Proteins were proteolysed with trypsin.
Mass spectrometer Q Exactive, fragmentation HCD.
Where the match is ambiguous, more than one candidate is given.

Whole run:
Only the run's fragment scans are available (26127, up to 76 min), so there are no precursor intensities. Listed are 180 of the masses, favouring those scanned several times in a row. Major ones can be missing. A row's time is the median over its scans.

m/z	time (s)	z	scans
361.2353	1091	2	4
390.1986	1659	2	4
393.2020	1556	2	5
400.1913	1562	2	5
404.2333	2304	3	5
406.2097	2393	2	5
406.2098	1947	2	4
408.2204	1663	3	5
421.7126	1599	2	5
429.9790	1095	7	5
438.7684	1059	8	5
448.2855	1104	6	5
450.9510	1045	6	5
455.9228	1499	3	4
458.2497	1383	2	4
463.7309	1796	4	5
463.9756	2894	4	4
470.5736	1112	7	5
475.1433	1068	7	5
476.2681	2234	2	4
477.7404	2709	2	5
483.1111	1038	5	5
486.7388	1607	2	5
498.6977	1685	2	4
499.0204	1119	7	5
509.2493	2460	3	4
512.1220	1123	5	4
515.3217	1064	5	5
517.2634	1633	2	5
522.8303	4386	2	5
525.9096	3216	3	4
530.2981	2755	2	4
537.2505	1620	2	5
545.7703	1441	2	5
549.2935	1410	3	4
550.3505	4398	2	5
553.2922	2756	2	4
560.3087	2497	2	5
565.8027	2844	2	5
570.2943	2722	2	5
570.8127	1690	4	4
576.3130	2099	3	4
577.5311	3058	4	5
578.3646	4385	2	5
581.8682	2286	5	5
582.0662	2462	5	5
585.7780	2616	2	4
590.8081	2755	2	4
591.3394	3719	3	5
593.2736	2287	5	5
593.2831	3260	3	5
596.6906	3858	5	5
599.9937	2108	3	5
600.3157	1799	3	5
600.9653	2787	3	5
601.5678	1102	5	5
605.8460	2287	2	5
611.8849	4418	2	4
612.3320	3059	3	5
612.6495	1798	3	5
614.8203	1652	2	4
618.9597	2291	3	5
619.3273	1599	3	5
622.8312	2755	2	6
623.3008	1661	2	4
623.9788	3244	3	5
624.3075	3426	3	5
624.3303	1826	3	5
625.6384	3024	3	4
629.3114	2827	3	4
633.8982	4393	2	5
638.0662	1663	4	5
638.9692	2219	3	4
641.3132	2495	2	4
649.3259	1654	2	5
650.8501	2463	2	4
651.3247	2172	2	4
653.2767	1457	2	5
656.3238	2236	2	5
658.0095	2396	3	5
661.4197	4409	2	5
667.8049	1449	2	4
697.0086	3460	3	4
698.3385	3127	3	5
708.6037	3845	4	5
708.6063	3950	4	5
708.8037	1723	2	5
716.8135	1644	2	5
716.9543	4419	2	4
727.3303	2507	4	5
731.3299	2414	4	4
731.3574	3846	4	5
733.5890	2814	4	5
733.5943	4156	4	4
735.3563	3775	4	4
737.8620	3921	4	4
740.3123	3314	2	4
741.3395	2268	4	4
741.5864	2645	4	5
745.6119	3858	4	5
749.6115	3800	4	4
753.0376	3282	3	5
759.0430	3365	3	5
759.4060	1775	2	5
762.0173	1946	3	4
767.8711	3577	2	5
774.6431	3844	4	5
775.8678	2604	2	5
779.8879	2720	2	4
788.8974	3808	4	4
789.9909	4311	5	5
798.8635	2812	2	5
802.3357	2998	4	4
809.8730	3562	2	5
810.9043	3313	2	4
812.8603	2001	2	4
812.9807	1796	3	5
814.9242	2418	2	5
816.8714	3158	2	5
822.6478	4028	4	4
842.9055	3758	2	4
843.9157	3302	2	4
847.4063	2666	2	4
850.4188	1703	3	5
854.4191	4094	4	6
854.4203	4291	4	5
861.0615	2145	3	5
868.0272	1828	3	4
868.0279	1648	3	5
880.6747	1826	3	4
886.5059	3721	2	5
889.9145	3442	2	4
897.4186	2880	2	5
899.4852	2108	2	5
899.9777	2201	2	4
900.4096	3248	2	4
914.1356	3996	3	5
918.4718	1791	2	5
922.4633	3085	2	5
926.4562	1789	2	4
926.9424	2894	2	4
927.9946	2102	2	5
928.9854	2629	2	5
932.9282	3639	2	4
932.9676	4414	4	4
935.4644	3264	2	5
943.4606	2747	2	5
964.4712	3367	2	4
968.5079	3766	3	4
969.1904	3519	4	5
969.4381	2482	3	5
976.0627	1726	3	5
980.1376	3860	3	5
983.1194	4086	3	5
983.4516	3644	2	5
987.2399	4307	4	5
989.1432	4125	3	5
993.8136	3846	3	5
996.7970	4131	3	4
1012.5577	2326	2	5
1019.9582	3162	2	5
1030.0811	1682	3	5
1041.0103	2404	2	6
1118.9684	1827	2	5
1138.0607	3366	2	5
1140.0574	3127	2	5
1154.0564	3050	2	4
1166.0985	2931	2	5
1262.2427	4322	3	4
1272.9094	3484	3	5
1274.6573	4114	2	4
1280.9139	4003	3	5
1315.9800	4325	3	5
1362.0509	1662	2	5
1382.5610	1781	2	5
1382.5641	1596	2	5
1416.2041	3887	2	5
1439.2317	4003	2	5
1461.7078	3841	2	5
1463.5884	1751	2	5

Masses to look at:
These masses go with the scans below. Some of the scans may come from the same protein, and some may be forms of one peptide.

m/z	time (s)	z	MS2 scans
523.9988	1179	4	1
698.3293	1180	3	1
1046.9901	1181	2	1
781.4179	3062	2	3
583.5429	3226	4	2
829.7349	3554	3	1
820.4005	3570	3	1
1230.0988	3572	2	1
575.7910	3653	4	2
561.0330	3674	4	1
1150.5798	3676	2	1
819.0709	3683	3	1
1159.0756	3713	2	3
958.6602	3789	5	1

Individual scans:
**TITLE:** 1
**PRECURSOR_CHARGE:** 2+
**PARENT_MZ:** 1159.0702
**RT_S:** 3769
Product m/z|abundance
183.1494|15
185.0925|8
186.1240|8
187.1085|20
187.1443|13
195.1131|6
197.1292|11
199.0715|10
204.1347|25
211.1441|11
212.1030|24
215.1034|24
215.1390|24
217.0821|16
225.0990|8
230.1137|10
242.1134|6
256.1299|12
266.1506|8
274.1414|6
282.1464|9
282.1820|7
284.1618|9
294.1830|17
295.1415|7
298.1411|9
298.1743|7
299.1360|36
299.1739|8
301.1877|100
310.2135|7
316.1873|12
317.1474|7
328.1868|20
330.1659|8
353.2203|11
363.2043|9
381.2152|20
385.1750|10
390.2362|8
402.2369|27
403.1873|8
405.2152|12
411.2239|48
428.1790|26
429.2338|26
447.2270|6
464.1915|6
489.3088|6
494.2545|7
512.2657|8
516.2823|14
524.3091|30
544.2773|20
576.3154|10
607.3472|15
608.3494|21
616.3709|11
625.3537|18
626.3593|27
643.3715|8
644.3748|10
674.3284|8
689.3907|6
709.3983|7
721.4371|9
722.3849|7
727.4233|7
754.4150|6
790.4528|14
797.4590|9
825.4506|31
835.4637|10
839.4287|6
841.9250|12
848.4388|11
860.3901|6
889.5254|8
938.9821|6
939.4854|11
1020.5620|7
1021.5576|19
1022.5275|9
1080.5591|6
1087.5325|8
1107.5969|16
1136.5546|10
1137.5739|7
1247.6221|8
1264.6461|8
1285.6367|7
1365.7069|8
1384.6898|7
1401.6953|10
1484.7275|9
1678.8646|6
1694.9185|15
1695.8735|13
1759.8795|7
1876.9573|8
Assignments: 299.1360 is b3-H2O, 428.1790 is b4-H2O, 212.1030 is b2-H2O, 608.3494 is y5, 1021.5576 is y8, 294.1830 is y2, 405.2152 is y3-H2O, 230.1137 is b2, 1401.6953 is y11, 1136.5546 is y9, 835.4637 is y7, 1484.7275 is y12-CH4SO, 1247.6221 is y10-NH3, 1264.6461 is y10, 1384.6898 is y11-NH3, 722.3849 is y6, 317.1474 is b3
Interpretation: (carb)-SVSELPIM(ox)HQDWLNGKEFK 80% / none of these 20%

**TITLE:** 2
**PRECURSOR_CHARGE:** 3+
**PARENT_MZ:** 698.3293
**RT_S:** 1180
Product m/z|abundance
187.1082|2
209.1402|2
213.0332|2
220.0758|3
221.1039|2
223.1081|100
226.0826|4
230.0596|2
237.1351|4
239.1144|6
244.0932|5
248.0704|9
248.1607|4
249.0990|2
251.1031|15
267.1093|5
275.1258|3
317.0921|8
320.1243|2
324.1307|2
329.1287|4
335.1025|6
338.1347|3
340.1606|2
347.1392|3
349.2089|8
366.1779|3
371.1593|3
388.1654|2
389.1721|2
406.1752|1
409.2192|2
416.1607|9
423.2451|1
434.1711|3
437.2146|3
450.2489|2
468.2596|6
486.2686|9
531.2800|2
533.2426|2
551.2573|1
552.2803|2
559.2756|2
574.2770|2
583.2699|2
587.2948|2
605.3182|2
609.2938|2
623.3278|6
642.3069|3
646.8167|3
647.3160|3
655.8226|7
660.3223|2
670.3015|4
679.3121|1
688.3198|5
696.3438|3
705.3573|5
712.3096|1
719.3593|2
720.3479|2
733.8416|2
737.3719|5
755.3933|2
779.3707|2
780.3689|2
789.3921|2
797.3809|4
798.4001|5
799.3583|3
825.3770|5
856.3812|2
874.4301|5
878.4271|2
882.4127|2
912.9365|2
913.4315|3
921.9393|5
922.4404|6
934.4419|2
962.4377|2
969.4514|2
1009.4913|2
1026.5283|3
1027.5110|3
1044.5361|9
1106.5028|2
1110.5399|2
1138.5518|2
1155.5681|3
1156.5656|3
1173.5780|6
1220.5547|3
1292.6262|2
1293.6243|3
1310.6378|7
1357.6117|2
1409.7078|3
Assignments: 223.1081 is a2, 251.1031 is b2, 1044.5361 is y9, 248.0704 is internal SC(cam), 486.2686 is y4, 317.0921 is internal SC(cam)S-H2O, 349.2089 is y3, 1310.6378 is y11, 655.8226 is y11(2+), 922.4404 is y16(2+) 13C, 335.1025 is internal SC(cam)S, 1173.5780 is y10, 239.1144 is internal HT, 468.2596 is y4-H2O, 623.3278 is y5, 737.3719 is y6, 798.4001 is y14(2+), 874.4301 is y7, 921.9393 is y16(2+), 267.1093 is internal HE, 705.3573 is y12(2+), 237.1351 is internal VH, 329.1287 is internal C(cam)SV-H2O, 248.1607 is y2, 913.4315 is y16-NH3(2+), 1155.5681 is y10-H2O, 1156.5656 is y10-H2O 13C, 347.1392 is internal C(cam)SV, 434.1711 is internal SC(cam)SV, 647.3160 is y11-NH3(2+), 275.1258 is internal HH, 1027.5110 is y9-NH3, 220.0758 is internal SC(cam)-CO, 1409.7078 is y12, 338.1347 is b3, 437.2146 is internal HEGL, 1026.5283 is y9-H2O, 366.1779 is internal VHE, 646.8167 is y11-H2O(2+), 1293.6243 is y11-H2O 13C, 605.3182 is y5-H2O, 187.1082 is internal SV, 320.1243 is b3-H2O, 878.4271 is y15(2+), 1292.6262 is y11-H2O, 912.9365 is y16-H2O(2+), 221.1039 is internal HT-H2O, 230.0596 is internal SC(cam)-H2O, 587.2948 is y10(2+), 389.1721 is internal HNH, 720.3479 is y6-NH3, 249.0990 is internal HE-H2O, 719.3593 is y6-H2O, 324.1307 is internal HEG, 340.1606 is internal HTT, 209.1402 is internal VH-CO
Interpretation: SYSC(cam)SVVHEGLHNHHTTK 99%

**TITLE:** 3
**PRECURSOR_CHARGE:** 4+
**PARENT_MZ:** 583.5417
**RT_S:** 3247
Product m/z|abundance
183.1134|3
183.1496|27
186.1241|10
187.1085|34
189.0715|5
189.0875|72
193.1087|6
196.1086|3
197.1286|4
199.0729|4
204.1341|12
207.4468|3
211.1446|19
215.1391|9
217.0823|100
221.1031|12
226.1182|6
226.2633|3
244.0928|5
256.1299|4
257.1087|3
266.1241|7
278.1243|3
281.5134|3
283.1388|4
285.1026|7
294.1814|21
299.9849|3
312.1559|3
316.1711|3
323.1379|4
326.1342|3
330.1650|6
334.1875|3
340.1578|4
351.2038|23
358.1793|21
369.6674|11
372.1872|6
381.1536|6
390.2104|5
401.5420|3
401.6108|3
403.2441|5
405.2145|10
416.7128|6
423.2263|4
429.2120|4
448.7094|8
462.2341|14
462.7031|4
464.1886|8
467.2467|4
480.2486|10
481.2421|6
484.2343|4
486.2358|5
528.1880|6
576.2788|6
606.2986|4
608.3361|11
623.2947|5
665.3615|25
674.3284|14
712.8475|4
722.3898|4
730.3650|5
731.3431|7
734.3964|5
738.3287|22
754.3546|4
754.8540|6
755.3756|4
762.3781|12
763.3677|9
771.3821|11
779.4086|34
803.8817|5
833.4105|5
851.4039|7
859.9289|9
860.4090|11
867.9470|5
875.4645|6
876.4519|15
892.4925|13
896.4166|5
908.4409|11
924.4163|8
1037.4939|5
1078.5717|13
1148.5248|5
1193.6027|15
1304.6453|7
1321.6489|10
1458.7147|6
Assignments: 187.1085 is b2, 779.4086 is y6, 665.3615 is y5, 351.2038 is y2, 738.3287 is internal PIM(ox)HQD, 358.1793 is internal PIM(ox), 1193.6027 is y9, 876.4519 is y14-CH4SO(2+), 462.2341 is y3-H2O, 892.4925 is y7, 1078.5717 is y8, 762.3781 is y6-NH3, 204.1341 is y1, 908.4409 is y14(2+), 608.3361 is y4, 405.2145 is internal KEF, 480.2486 is y3, 186.1241 is y1-H2O, 1321.6489 is y10, 859.9289 is y13(2+), 1304.6453 is y10-NH3, 851.4039 is y13-NH3(2+), 1458.7147 is y11, 330.1650 is internal SEL, 528.1880 is internal M(ox)HQD, 381.1536 is internal HQD, 875.4645 is y7-NH3, 623.2947 is internal PIM(ox)HQ, 390.2104 is y6(2+), 429.2120 is internal NGKE, 256.1299 is b3-H2O, 312.1559 is internal SEL-H2O
Interpretation: SVSELPIM(ox)HQDWLNGKEFK(cam) 50% / SVSELPIM(ox)HQDWLNGK(cam)EFK 20% / SVSELPIM(ox)HQDWLNGKE(cam)FK 5% / none of these 25%

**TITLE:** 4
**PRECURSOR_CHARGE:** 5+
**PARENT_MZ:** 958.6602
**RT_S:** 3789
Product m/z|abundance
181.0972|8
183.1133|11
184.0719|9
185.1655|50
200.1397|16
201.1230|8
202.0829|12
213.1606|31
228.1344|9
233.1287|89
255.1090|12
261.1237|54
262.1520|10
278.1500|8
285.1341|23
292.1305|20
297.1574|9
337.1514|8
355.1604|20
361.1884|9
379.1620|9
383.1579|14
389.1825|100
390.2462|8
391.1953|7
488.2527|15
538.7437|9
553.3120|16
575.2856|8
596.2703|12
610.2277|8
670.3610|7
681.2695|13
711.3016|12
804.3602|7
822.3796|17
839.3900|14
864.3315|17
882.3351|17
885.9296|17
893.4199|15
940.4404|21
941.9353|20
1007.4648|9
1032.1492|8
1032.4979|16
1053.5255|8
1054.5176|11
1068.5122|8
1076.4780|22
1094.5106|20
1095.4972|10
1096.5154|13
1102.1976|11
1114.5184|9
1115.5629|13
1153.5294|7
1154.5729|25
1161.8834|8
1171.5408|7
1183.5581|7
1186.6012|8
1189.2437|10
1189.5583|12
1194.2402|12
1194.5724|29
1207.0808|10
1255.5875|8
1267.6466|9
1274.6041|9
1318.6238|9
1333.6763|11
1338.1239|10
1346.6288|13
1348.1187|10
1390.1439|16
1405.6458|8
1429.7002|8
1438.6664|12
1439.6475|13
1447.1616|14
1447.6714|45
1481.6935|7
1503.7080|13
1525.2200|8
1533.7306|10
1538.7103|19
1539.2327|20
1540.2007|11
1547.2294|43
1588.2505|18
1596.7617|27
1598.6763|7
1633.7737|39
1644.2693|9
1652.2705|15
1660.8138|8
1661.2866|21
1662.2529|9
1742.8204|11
Assignments: -
Interpretation: none found

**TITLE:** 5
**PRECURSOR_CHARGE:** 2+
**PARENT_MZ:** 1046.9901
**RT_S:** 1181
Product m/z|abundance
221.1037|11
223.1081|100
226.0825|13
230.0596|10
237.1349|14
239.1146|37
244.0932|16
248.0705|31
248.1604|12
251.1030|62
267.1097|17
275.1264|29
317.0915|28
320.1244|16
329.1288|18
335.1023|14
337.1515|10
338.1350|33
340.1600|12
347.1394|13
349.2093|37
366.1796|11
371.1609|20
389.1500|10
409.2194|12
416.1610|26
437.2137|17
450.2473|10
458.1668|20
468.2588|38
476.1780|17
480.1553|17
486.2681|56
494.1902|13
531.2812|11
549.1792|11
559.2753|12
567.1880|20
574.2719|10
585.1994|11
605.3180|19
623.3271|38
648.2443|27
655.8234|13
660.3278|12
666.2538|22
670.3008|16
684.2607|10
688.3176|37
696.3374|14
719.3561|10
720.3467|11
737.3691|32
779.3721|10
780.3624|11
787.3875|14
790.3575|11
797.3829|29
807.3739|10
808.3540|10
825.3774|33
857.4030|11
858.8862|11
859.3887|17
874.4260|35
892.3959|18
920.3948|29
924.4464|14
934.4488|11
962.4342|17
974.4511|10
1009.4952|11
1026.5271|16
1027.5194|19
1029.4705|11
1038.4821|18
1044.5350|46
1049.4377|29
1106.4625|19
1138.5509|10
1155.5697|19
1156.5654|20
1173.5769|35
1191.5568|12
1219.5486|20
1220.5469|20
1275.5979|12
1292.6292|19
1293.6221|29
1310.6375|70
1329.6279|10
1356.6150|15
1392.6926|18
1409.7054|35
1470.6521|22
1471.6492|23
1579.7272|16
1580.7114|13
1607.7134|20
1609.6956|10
Same neutral mass as scan 2, at another charge and at about the same time. The peaks in common include scan 2's y5, y6, y7, y9, y10, y11, y11(2+) and y12.
Assignments: 223.1081 is a2, 1310.6375 is y11, 251.1030 is b2, 486.2681 is y4, 1044.5350 is y9, 468.2588 is y4-H2O, 623.3271 is y5, 349.2093 is y3, 239.1146 is internal HT, 1173.5769 is y10, 1409.7054 is y12, 874.4260 is y7, 338.1350 is b3, 737.3691 is y6, 248.0705 is internal SC(cam), 920.3948 is b8, 1049.4377 is b9, 1293.6221 is y11-NH3, 275.1264 is internal HH, 317.0915 is internal SC(cam)S-H2O, 1471.6492 is b13 13C, 1470.6521 is b13, 666.2538 is b6-H2O, 1156.5654 is y10-H2O 13C, 1607.7134 is b14, 1220.5469 is b11 13C, 1219.5486 is b11, 567.1880 is b5-H2O, 1292.6292 is y11-H2O, 1155.5697 is y10-H2O, 1027.5194 is y9-NH3, 1106.4625 is b10, 605.3180 is y5-H2O, 1392.6926 is y12-NH3, 892.3959 is a8, 1038.4821 is prec-NH3(2+), 329.1288 is internal C(cam)SV-H2O, 267.1097 is internal HE, 480.1553 is b4-H2O, 437.2137 is internal HEGL, 1026.5271 is y9-H2O, 320.1244 is b3-H2O, 1356.6150 is b12, 335.1023 is internal SC(cam)S, 237.1349 is internal VH, 347.1394 is internal C(cam)SV, 655.8234 is y11(2+), 340.1600 is internal HTT, 248.1604 is y2, 366.1796 is internal VHE, 585.1994 is b5, 720.3467 is y6-NH3, 221.1037 is internal HT-H2O, 857.4030 is y7-NH3, 684.2607 is b6, 230.0596 is internal SC(cam)-H2O, 719.3561 is y6-H2O
Interpretation: SYSC(cam)SVVHEGLHNHHTTK 99%

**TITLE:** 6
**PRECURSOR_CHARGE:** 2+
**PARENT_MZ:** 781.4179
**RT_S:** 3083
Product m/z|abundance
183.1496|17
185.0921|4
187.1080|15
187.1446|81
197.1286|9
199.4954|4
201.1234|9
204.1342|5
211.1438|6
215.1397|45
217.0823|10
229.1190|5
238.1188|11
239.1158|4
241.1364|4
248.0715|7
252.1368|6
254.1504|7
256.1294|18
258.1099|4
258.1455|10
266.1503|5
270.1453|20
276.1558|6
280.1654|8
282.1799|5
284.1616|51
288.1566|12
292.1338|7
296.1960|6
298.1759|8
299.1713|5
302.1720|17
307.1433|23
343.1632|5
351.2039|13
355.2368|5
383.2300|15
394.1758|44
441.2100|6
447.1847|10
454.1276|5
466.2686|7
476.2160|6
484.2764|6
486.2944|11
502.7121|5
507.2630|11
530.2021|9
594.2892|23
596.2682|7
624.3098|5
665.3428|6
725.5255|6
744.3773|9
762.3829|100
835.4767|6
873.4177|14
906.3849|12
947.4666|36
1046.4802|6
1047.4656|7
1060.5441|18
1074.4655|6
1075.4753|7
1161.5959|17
Assignments: 762.3829 is y7, 187.1446 is a2, 284.1616 is b3-H2O, 215.1397 is b2, 394.1758 is y3, 947.4666 is y9, 307.1433 is y2, 594.2892 is y5, 270.1453 is internal SVT-H2O, 1060.5441 is y10, 256.1294 is internal PAS, 302.1720 is b3, 1161.5959 is y11, 187.1080 is internal SV, 383.2300 is b4-H2O, 873.4177 is y8-NH3, 288.1566 is internal SVT, 507.2630 is y4, 238.1188 is internal PAS-H2O, 744.3773 is y7-H2O, 201.1234 is internal LS, 197.1286 is b2-H2O, 248.0715 is internal SC(cam), 665.3428 is y13-H2O(2+), 484.2764 is b5-H2O, 299.1713 is internal IGQ
Interpretation: TLSVTIGQPASISC(cam)K 99%

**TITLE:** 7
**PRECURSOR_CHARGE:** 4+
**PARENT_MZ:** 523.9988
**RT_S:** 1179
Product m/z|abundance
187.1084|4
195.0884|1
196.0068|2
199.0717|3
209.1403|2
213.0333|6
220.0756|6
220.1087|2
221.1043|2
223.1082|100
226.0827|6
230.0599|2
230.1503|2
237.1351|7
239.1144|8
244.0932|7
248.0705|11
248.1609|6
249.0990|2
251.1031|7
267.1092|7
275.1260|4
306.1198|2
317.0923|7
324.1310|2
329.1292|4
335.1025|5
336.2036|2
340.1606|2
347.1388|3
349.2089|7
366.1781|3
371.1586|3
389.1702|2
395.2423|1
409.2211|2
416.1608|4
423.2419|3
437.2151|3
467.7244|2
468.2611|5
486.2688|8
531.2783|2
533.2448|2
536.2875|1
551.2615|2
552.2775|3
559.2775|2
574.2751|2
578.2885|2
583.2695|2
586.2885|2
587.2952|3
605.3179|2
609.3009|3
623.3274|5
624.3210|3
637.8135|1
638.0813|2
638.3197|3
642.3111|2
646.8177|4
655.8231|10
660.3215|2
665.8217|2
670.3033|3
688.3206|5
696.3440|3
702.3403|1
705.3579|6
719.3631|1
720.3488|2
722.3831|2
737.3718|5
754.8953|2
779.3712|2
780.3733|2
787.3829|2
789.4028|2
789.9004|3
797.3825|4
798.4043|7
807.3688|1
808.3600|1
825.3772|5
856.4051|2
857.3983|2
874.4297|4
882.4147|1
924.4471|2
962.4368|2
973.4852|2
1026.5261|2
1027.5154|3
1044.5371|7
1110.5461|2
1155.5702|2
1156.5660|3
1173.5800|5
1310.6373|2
The same neutral mass as scan 2, at another charge and at about the same time. Shared peaks include scan 2's y7, y9, y10, y10(2+), y11, y11(2+), y12(2+) and y14(2+).
Assignments: 223.1082 is a2, 248.0705 is internal SC(cam), 655.8231 is y11(2+), 486.2688 is y4, 239.1144 is internal HT, 267.1092 is internal HE, 251.1031 is b2, 349.2089 is y3, 317.0923 is internal SC(cam)S-H2O, 798.4043 is y14(2+), 237.1351 is internal VH, 1044.5371 is y9, 248.1609 is y2, 220.0756 is internal SC(cam)-CO, 705.3579 is y12(2+), 737.3718 is y6, 468.2611 is y4-H2O, 623.3274 is y5, 335.1025 is internal SC(cam)S, 1173.5800 is y10, 187.1084 is internal SV, 874.4297 is y7, 646.8177 is y11-H2O(2+), 275.1260 is internal HH, 329.1292 is internal C(cam)SV-H2O, 366.1781 is internal VHE, 437.2151 is internal HEGL, 347.1388 is internal C(cam)SV, 587.2952 is y10(2+), 789.9004 is y14-NH3(2+), 1027.5154 is y9-NH3, 1156.5660 is y10-H2O 13C, 1155.5702 is y10-H2O, 221.1043 is internal HT-H2O, 789.4028 is y14-H2O(2+), 249.0990 is internal HE-H2O, 209.1403 is internal VH-CO, 230.0599 is internal SC(cam)-H2O, 605.3179 is y5-H2O, 230.1503 is y2-H2O, 754.8953 is y13(2+), 1026.5261 is y9-H2O, 389.1702 is internal HNH, 324.1310 is internal HEG, 1310.6373 is y11, 578.2885 is y10-H2O(2+), 720.3488 is y6-NH3, 857.3983 is y7-NH3, 336.2036 is internal VVH, 306.1198 is internal HEG-H2O, 340.1606 is internal HTT, 719.3631 is y6-H2O
Interpretation: SYSC(cam)SVVHEGLHNHHTTK 99%

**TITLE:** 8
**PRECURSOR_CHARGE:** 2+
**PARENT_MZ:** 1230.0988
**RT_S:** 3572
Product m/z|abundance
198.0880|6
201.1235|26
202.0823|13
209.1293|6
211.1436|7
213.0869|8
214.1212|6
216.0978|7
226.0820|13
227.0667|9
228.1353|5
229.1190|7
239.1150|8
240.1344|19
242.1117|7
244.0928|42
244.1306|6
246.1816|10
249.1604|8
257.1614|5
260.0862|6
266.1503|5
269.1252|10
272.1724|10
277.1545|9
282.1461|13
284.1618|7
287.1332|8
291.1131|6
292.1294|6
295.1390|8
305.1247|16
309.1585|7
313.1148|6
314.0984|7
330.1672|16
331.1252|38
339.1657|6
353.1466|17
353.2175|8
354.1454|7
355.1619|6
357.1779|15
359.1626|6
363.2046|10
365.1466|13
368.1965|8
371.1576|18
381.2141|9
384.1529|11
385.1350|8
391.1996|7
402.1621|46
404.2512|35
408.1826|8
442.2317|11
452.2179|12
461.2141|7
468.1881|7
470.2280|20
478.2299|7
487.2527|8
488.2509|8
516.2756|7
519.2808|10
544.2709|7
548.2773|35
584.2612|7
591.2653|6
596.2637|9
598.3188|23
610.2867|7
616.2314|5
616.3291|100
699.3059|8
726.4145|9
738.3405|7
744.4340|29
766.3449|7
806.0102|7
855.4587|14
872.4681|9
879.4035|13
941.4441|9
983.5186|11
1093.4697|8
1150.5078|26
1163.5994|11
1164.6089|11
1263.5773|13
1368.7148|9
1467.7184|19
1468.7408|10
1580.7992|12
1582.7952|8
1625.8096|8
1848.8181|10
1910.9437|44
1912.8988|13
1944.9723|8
Assignments: 616.3291 is y6, 402.1621 is b4, 331.1252 is internal SQD, 404.2512 is y4, 744.4340 is y7, 598.3188 is y6-H2O, 470.2280 is internal PDGTV, 1467.7184 is y12, 371.1576 is internal PDGT, 357.1779 is internal QDI, 855.4587 is y8-NH3, 365.1466 is internal SNY, 1580.7992 is y13, 1164.6089 is y10 13C, 983.5186 is y9-NH3, 1163.5994 is y10, 384.1529 is b4-H2O, 269.1252 is b3-H2O, 246.1816 is y2, 519.2808 is y5, 872.4681 is y8, 726.4145 is y7-H2O, 385.1350 is b4-NH3, 1944.9723 is y16, 699.3059 is b7-NH3, 287.1332 is b3, 478.2299 is internal ISNY, 391.1996 is internal NYL, 584.2612 is b6-H2O, 468.1881 is internal NW(kyn)Y, 313.1148 is internal SQD-H2O
Interpretation: ASQDISNYLNW(kyn)YQQKPDGTVK 85% / none of these 15%

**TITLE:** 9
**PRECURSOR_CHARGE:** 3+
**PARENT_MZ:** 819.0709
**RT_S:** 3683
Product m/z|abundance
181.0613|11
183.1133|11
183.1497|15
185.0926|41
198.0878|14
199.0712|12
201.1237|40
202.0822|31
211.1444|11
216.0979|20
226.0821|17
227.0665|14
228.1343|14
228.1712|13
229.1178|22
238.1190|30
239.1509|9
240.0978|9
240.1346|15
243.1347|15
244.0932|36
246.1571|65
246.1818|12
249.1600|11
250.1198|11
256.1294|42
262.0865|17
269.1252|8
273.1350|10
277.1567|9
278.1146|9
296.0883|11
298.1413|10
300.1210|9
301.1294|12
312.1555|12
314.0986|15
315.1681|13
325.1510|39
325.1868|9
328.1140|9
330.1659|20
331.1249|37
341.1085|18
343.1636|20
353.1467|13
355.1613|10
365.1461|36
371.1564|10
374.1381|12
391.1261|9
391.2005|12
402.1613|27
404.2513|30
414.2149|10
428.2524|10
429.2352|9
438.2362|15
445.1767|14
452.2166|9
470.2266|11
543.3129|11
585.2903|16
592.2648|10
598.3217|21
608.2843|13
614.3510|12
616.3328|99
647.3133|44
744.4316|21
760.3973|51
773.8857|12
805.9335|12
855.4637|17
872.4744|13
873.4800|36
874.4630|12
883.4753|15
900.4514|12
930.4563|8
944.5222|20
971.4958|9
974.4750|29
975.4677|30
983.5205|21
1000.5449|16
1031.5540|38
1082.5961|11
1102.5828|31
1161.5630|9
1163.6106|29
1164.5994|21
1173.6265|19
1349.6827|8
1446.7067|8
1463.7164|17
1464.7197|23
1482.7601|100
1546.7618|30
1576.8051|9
Against scan 8, this peptide measures about 3.99 Da lighter. Shared peaks include scan 8's b4, y2, y4, y6, y7, y8 and y10. Shifted by that mass: scan 8's y12 to 1463.7164, y13 to 1576.8051.
Assignments: 616.3328 is y6, 404.2513 is y4, 1163.6106 is y10, 974.4750 is b9-H2O, 402.1613 is b4, 1464.7197 is y12 13C, 983.5205 is y9-NH3, 744.4316 is y7, 598.3217 is y6-H2O, 1463.7164 is y12, 855.4637 is y8-NH3, 1000.5449 is y9, 228.1712 is y2-H2O, 872.4744 is y8, 246.1818 is y2, 1576.8051 is y13, 269.1252 is b3-H2O, 1446.7067 is y12-NH3, 1349.6827 is y11
Interpretation: ASQDISNYLNWYQQKPDGTVK 99%

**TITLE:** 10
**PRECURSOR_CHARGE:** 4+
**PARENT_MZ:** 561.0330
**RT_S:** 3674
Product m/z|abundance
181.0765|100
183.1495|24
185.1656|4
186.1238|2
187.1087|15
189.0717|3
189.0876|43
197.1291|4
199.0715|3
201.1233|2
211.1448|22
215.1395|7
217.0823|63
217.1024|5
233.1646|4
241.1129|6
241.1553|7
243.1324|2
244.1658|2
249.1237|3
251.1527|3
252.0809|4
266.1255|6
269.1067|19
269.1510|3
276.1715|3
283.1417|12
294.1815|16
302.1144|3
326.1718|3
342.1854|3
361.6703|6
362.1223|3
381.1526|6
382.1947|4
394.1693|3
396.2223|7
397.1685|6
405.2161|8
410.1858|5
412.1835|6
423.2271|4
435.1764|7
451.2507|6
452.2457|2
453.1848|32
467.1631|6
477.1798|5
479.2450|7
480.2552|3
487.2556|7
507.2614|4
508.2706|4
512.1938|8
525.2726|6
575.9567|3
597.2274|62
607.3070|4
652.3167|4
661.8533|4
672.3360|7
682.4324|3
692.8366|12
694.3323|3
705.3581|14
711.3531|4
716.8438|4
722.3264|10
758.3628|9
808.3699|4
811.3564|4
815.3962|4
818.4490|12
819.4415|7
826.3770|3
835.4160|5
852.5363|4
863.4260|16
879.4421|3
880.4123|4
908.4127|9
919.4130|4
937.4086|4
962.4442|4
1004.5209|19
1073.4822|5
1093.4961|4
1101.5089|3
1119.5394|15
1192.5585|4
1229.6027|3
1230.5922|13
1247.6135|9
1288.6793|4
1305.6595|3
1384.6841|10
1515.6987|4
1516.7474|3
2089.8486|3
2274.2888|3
Assignments: 1004.5209 is y8, 294.1815 is y2, 863.4260 is y14(2+), 187.1087 is b2, 1119.5394 is y9, 705.3581 is y6, 1230.5922 is y10-NH3, 818.4490 is y7, 692.8366 is y11(2+), 283.1417 is internal N(-nh3)GK, 722.3264 is internal PIMHQD, 1384.6841 is y11, 758.3628 is y12(2+), 1247.6135 is y10, 405.2161 is y3-H2O, 512.1938 is internal MHQD, 479.2450 is internal PIMH, 396.2223 is internal LN(-nh3)GK, 381.1526 is internal HQD, 412.1835 is internal N(-nh3)GKE, 397.1685 is internal MHQ, 607.3070 is internal PIMHQ, 382.1947 is internal IMH, 808.3699 is b14-H2O(2+), 423.2271 is y3, 1515.6987 is y12, 575.9567 is y14(3+), 1229.6027 is y10-H2O, 342.1854 is internal PIM, 276.1715 is y2-H2O
Interpretation: SVSELPIMHQDWLN(-nh3)GKEFK 70% / none of these 30%

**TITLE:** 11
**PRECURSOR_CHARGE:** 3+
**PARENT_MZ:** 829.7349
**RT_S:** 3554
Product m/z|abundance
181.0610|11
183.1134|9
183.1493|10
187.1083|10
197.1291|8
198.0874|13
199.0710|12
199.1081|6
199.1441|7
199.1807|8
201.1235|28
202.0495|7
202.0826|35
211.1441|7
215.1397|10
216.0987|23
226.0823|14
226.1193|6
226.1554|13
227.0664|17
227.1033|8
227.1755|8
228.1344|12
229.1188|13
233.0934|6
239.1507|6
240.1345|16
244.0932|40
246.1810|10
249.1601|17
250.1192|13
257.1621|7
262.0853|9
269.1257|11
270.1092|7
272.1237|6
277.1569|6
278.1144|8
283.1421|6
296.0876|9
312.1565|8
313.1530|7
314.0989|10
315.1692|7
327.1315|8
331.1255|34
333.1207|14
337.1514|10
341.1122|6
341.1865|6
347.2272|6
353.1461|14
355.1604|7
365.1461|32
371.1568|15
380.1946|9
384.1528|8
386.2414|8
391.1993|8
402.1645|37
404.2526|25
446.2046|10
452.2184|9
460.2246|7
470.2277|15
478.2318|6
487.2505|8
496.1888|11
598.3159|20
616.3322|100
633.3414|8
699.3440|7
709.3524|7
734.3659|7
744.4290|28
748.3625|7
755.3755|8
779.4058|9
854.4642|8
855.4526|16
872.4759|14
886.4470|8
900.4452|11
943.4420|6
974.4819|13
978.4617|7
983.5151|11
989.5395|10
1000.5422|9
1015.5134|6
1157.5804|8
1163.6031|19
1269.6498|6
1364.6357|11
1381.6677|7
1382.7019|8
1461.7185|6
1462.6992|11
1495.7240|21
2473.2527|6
Against scan 9, the neutral mass is about 31.99 Da heavier. Recurring here: scan 9's b4, y2, y4, y6, y7, y8, y9 and y10. Shifted by that mass: scan 9's y11 to 1381.6677, y12 to 1495.7240.
Assignments: 616.3322 is y6, 402.1645 is b4, 331.1255 is internal SQD, 365.1461 is internal SNY, 744.4290 is y7, 404.2526 is y4, 1495.7240 is y12, 598.3159 is y6-H2O, 1163.6031 is y10, 855.4526 is y8-NH3, 470.2277 is internal PDGTV, 371.1568 is internal PDGT, 872.4759 is y8, 269.1257 is b3-H2O, 983.5151 is y9-NH3, 1364.6357 is y11-NH3, 246.1810 is y2, 446.2046 is internal LNW(diox), 1000.5422 is y9, 386.2414 is y4-H2O, 391.1993 is internal NYL, 886.4470 is y14(2+), 384.1528 is b4-H2O, 854.4642 is y8-H2O, 315.1692 is internal ISN, 748.3625 is y12(2+), 1381.6677 is y11, 978.4617 is y16-NH3(2+), 270.1092 is b3-NH3, 943.4420 is y15(2+), 478.2318 is internal ISNY, 347.2272 is y3
Interpretation: ASQDISNYLNW(diox)YQQKPDGTVK 90%

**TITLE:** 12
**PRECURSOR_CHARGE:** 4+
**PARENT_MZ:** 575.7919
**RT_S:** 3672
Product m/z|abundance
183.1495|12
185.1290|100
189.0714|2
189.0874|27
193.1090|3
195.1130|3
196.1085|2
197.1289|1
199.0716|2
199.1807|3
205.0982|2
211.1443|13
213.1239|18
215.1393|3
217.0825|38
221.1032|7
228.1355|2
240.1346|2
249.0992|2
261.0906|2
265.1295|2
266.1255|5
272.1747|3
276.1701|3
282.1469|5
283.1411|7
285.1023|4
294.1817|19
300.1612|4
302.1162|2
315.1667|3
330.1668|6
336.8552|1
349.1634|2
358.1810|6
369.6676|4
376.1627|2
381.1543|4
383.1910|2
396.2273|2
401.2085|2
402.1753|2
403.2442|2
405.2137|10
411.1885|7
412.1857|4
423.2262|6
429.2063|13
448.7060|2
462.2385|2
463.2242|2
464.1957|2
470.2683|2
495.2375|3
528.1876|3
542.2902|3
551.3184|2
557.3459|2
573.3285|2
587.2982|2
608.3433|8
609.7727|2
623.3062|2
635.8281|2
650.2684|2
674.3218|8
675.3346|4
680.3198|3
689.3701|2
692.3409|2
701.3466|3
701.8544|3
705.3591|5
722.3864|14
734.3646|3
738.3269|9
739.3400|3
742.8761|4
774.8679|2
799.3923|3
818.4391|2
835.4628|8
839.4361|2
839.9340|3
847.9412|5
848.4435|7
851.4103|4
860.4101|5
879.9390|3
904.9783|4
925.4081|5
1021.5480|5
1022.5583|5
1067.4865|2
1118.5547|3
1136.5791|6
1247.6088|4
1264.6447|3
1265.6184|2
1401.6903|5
Assignments: 185.1290 is a2, 217.0825 is internal SE, 189.0874 is internal SE-CO, 294.1817 is y2, 213.1239 is b2, 722.3864 is y6, 429.2063 is b4, 211.1443 is internal LP, 183.1495 is internal LP-CO, 405.2137 is y3-H2O, 738.3269 is internal PIM(ox)HQD, 835.4628 is y7, 608.3433 is y5, 848.4435 is y14-CH4SO(2+) 13C, 411.1885 is b4-H2O, 1136.5791 is y9, 358.1810 is internal PIM(ox), 423.2262 is y3, 330.1668 is internal SEL, 1022.5583 is y8 13C, 847.9412 is y14-CH4SO(2+), 1401.6903 is y11, 282.1469 is b3-H2O, 705.3591 is y6-NH3, 266.1255 is internal HQ, 1021.5480 is y8, 742.8761 is y12-CH4SO(2+), 381.1543 is internal HQD, 1247.6088 is y10-NH3, 285.1023 is internal M(ox)H, 300.1612 is b3, 701.8544 is y11(2+) 13C, 879.9390 is y14(2+), 195.1130 is b2-H2O, 528.1876 is internal M(ox)HQD, 1118.5547 is y9-H2O, 495.2375 is internal PIM(ox)H, 1264.6447 is y10, 276.1701 is y2-H2O, 701.3466 is y11(2+), 542.2902 is b5, 315.1667 is internal GKE, 692.3409 is y11-H2O(2+), 774.8679 is y12(2+), 462.2385 is internal GKEF, 302.1162 is internal DW, 818.4391 is y7-NH3, 199.0716 is internal SE-H2O, 551.3184 is y4, 228.1355 is internal LN
Interpretation: (+26)-SVSELPIM(ox)HQDWLNGKEFK 80% / none of these 20%

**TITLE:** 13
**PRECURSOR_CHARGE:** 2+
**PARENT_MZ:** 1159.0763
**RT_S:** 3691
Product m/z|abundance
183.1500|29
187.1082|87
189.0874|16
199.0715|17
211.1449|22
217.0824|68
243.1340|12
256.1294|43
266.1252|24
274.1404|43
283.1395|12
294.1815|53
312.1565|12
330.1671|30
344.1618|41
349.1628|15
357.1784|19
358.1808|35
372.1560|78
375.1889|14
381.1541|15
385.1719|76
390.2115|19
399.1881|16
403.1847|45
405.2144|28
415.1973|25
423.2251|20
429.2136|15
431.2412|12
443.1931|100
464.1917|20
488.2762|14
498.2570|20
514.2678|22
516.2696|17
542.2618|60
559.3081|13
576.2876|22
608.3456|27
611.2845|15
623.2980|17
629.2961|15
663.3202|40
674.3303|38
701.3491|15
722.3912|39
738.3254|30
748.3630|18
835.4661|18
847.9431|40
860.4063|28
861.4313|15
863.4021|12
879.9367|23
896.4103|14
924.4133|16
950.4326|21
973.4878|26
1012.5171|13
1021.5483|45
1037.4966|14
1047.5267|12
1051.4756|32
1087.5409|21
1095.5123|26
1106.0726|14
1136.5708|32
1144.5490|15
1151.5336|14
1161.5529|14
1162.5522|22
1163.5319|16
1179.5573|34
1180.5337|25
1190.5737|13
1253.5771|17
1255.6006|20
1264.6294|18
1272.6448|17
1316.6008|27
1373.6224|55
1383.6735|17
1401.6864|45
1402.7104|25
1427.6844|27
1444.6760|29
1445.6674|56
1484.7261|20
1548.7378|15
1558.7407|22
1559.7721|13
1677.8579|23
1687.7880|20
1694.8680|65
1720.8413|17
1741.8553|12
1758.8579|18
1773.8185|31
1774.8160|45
Assignments: -
Interpretation: unknown

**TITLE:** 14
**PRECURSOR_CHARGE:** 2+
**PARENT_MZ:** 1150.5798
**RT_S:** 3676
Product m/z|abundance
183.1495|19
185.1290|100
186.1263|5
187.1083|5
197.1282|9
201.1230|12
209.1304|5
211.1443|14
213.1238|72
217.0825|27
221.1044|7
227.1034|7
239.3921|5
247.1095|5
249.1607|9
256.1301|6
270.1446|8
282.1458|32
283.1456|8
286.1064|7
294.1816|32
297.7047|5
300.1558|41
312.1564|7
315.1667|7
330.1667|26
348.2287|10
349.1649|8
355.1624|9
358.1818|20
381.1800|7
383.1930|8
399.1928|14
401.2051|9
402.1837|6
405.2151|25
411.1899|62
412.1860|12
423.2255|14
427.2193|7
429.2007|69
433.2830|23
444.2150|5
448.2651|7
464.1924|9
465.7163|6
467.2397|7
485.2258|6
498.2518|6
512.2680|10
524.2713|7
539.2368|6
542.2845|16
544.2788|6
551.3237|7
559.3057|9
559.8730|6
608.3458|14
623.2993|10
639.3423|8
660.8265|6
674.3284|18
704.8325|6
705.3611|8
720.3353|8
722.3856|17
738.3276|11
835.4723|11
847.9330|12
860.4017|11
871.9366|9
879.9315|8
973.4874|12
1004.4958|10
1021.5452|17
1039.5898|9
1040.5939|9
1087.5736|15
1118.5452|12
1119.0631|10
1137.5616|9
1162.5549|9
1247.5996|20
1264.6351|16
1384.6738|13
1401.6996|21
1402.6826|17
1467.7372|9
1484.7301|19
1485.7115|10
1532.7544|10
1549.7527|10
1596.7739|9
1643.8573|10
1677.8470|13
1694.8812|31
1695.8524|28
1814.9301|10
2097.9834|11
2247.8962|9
Assignments: 185.1290 is a2, 213.1238 is b2, 429.2007 is b4, 411.1899 is b4-H2O, 300.1558 is b3, 282.1458 is b3-H2O, 294.1816 is y2, 1694.8812 is y14-CH4SO, 217.0825 is internal SE, 330.1667 is internal SEL, 405.2151 is y3-H2O, 1401.6996 is y11, 358.1818 is internal PIM(ox), 1247.5996 is y10-NH3, 183.1495 is internal LP-CO, 1484.7301 is y12-CH4SO, 722.3856 is y6, 1021.5452 is y8, 542.2845 is b5, 1264.6351 is y10, 211.1443 is internal LP, 608.3458 is y5, 423.2255 is y3, 1384.6738 is y11-NH3, 738.3276 is internal PIM(ox)HQD, 835.4723 is y7, 623.2993 is internal PIM(ox)HQ, 401.2051 is a4, 705.3611 is y6-NH3, 879.9315 is y14(2+), 639.3423 is b6, 312.1564 is internal SEL-H2O, 551.3237 is y4, 524.2713 is b5-H2O, 315.1667 is internal GKE, 427.2193 is internal SELP, 187.1083 is internal VS, 186.1263 is internal GK
Interpretation: (+26)-SVSELPIM(ox)HQDWLNGKEFK 80% / (+26)-SVSELP(ox)IMHQDWLNGKEFK 5%

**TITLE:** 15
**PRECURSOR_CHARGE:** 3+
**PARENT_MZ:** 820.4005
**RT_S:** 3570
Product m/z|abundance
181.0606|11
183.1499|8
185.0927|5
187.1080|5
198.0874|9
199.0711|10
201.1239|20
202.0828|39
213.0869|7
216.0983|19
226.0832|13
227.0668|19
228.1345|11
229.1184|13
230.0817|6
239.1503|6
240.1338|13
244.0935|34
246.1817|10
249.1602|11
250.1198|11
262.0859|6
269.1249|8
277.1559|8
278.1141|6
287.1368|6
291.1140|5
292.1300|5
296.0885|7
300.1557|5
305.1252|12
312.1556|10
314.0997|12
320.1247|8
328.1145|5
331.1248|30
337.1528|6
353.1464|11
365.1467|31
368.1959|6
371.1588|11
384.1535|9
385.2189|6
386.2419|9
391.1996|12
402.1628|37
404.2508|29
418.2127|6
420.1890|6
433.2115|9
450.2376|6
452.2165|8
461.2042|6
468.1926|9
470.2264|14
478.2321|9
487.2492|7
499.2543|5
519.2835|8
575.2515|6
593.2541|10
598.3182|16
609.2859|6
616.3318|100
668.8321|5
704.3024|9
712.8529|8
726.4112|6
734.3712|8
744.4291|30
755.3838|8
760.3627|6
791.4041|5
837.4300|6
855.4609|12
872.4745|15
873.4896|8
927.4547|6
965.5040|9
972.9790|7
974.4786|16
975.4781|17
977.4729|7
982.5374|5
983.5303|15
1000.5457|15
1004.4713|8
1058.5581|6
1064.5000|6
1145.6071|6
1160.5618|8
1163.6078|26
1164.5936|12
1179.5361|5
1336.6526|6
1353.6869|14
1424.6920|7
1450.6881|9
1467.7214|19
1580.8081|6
The same neutral mass as scan 8, at another charge and at about the same time. Recurring here: that scan's y4, y5, y6, y7, y8, y10, y12 and y13.
Assignments: 616.3318 is y6, 402.1628 is b4, 365.1467 is internal SNY, 744.4291 is y7, 331.1248 is internal SQD, 404.2508 is y4, 1163.6078 is y10, 1467.7214 is y12, 598.3182 is y6-H2O, 983.5303 is y9-NH3, 872.4745 is y8, 1000.5457 is y9, 1353.6869 is y11, 470.2264 is internal PDGTV, 855.4609 is y8-NH3, 391.1996 is internal NYL, 371.1588 is internal PDGT, 246.1817 is y2, 478.2321 is internal ISNY, 1450.6881 is y12-NH3, 386.2419 is y4-H2O, 468.1926 is internal NW(kyn)Y, 384.1535 is b4-H2O, 269.1249 is b3-H2O, 519.2835 is y5, 734.3712 is y12(2+), 972.9790 is y16(2+), 726.4112 is y7-H2O, 385.2189 is internal QQK, 1336.6526 is y11-NH3, 1145.6071 is y10-H2O, 1580.8081 is y13, 420.1890 is internal YQQ, 418.2127 is internal LNW(kyn), 287.1368 is b3, 982.5374 is y9-H2O, 300.1557 is y6-NH3(2+), 668.8321 is y11-NH3(2+)
Interpretation: ASQDISNYLNW(kyn)YQQKPDGTVK 90%

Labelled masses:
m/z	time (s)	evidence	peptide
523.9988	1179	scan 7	SYSC(cam)SVVHEGLHNHHTTK
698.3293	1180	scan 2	SYSC(cam)SVVHEGLHNHHTTK
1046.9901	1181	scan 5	SYSC(cam)SVVHEGLHNHHTTK
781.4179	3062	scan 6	TLSVTIGQPASISC(cam)K
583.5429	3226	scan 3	SVSELPIM(ox)HQDWLNGKEFK(cam) (only a guess)
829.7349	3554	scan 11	ASQDISNYLNW(diox)YQQKPDGTVK
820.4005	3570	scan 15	ASQDISNYLNW(kyn)YQQKPDGTVK
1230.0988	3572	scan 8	ASQDISNYLNW(kyn)YQQKPDGTVK
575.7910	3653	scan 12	(+26)-SVSELPIM(ox)HQDWLNGKEFK (uncertain)
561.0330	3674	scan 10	SVSELPIMHQDWLN(-nh3)GKEFK (uncertain)
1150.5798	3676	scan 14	(+26)-SVSELPIM(ox)HQDWLNGKEFK (site uncertain)
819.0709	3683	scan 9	ASQDISNYLNWYQQKPDGTVK
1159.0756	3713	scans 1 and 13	(carb)-SVSELPIM(ox)HQDWLNGKEFK (uncertain)
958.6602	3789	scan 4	not assigned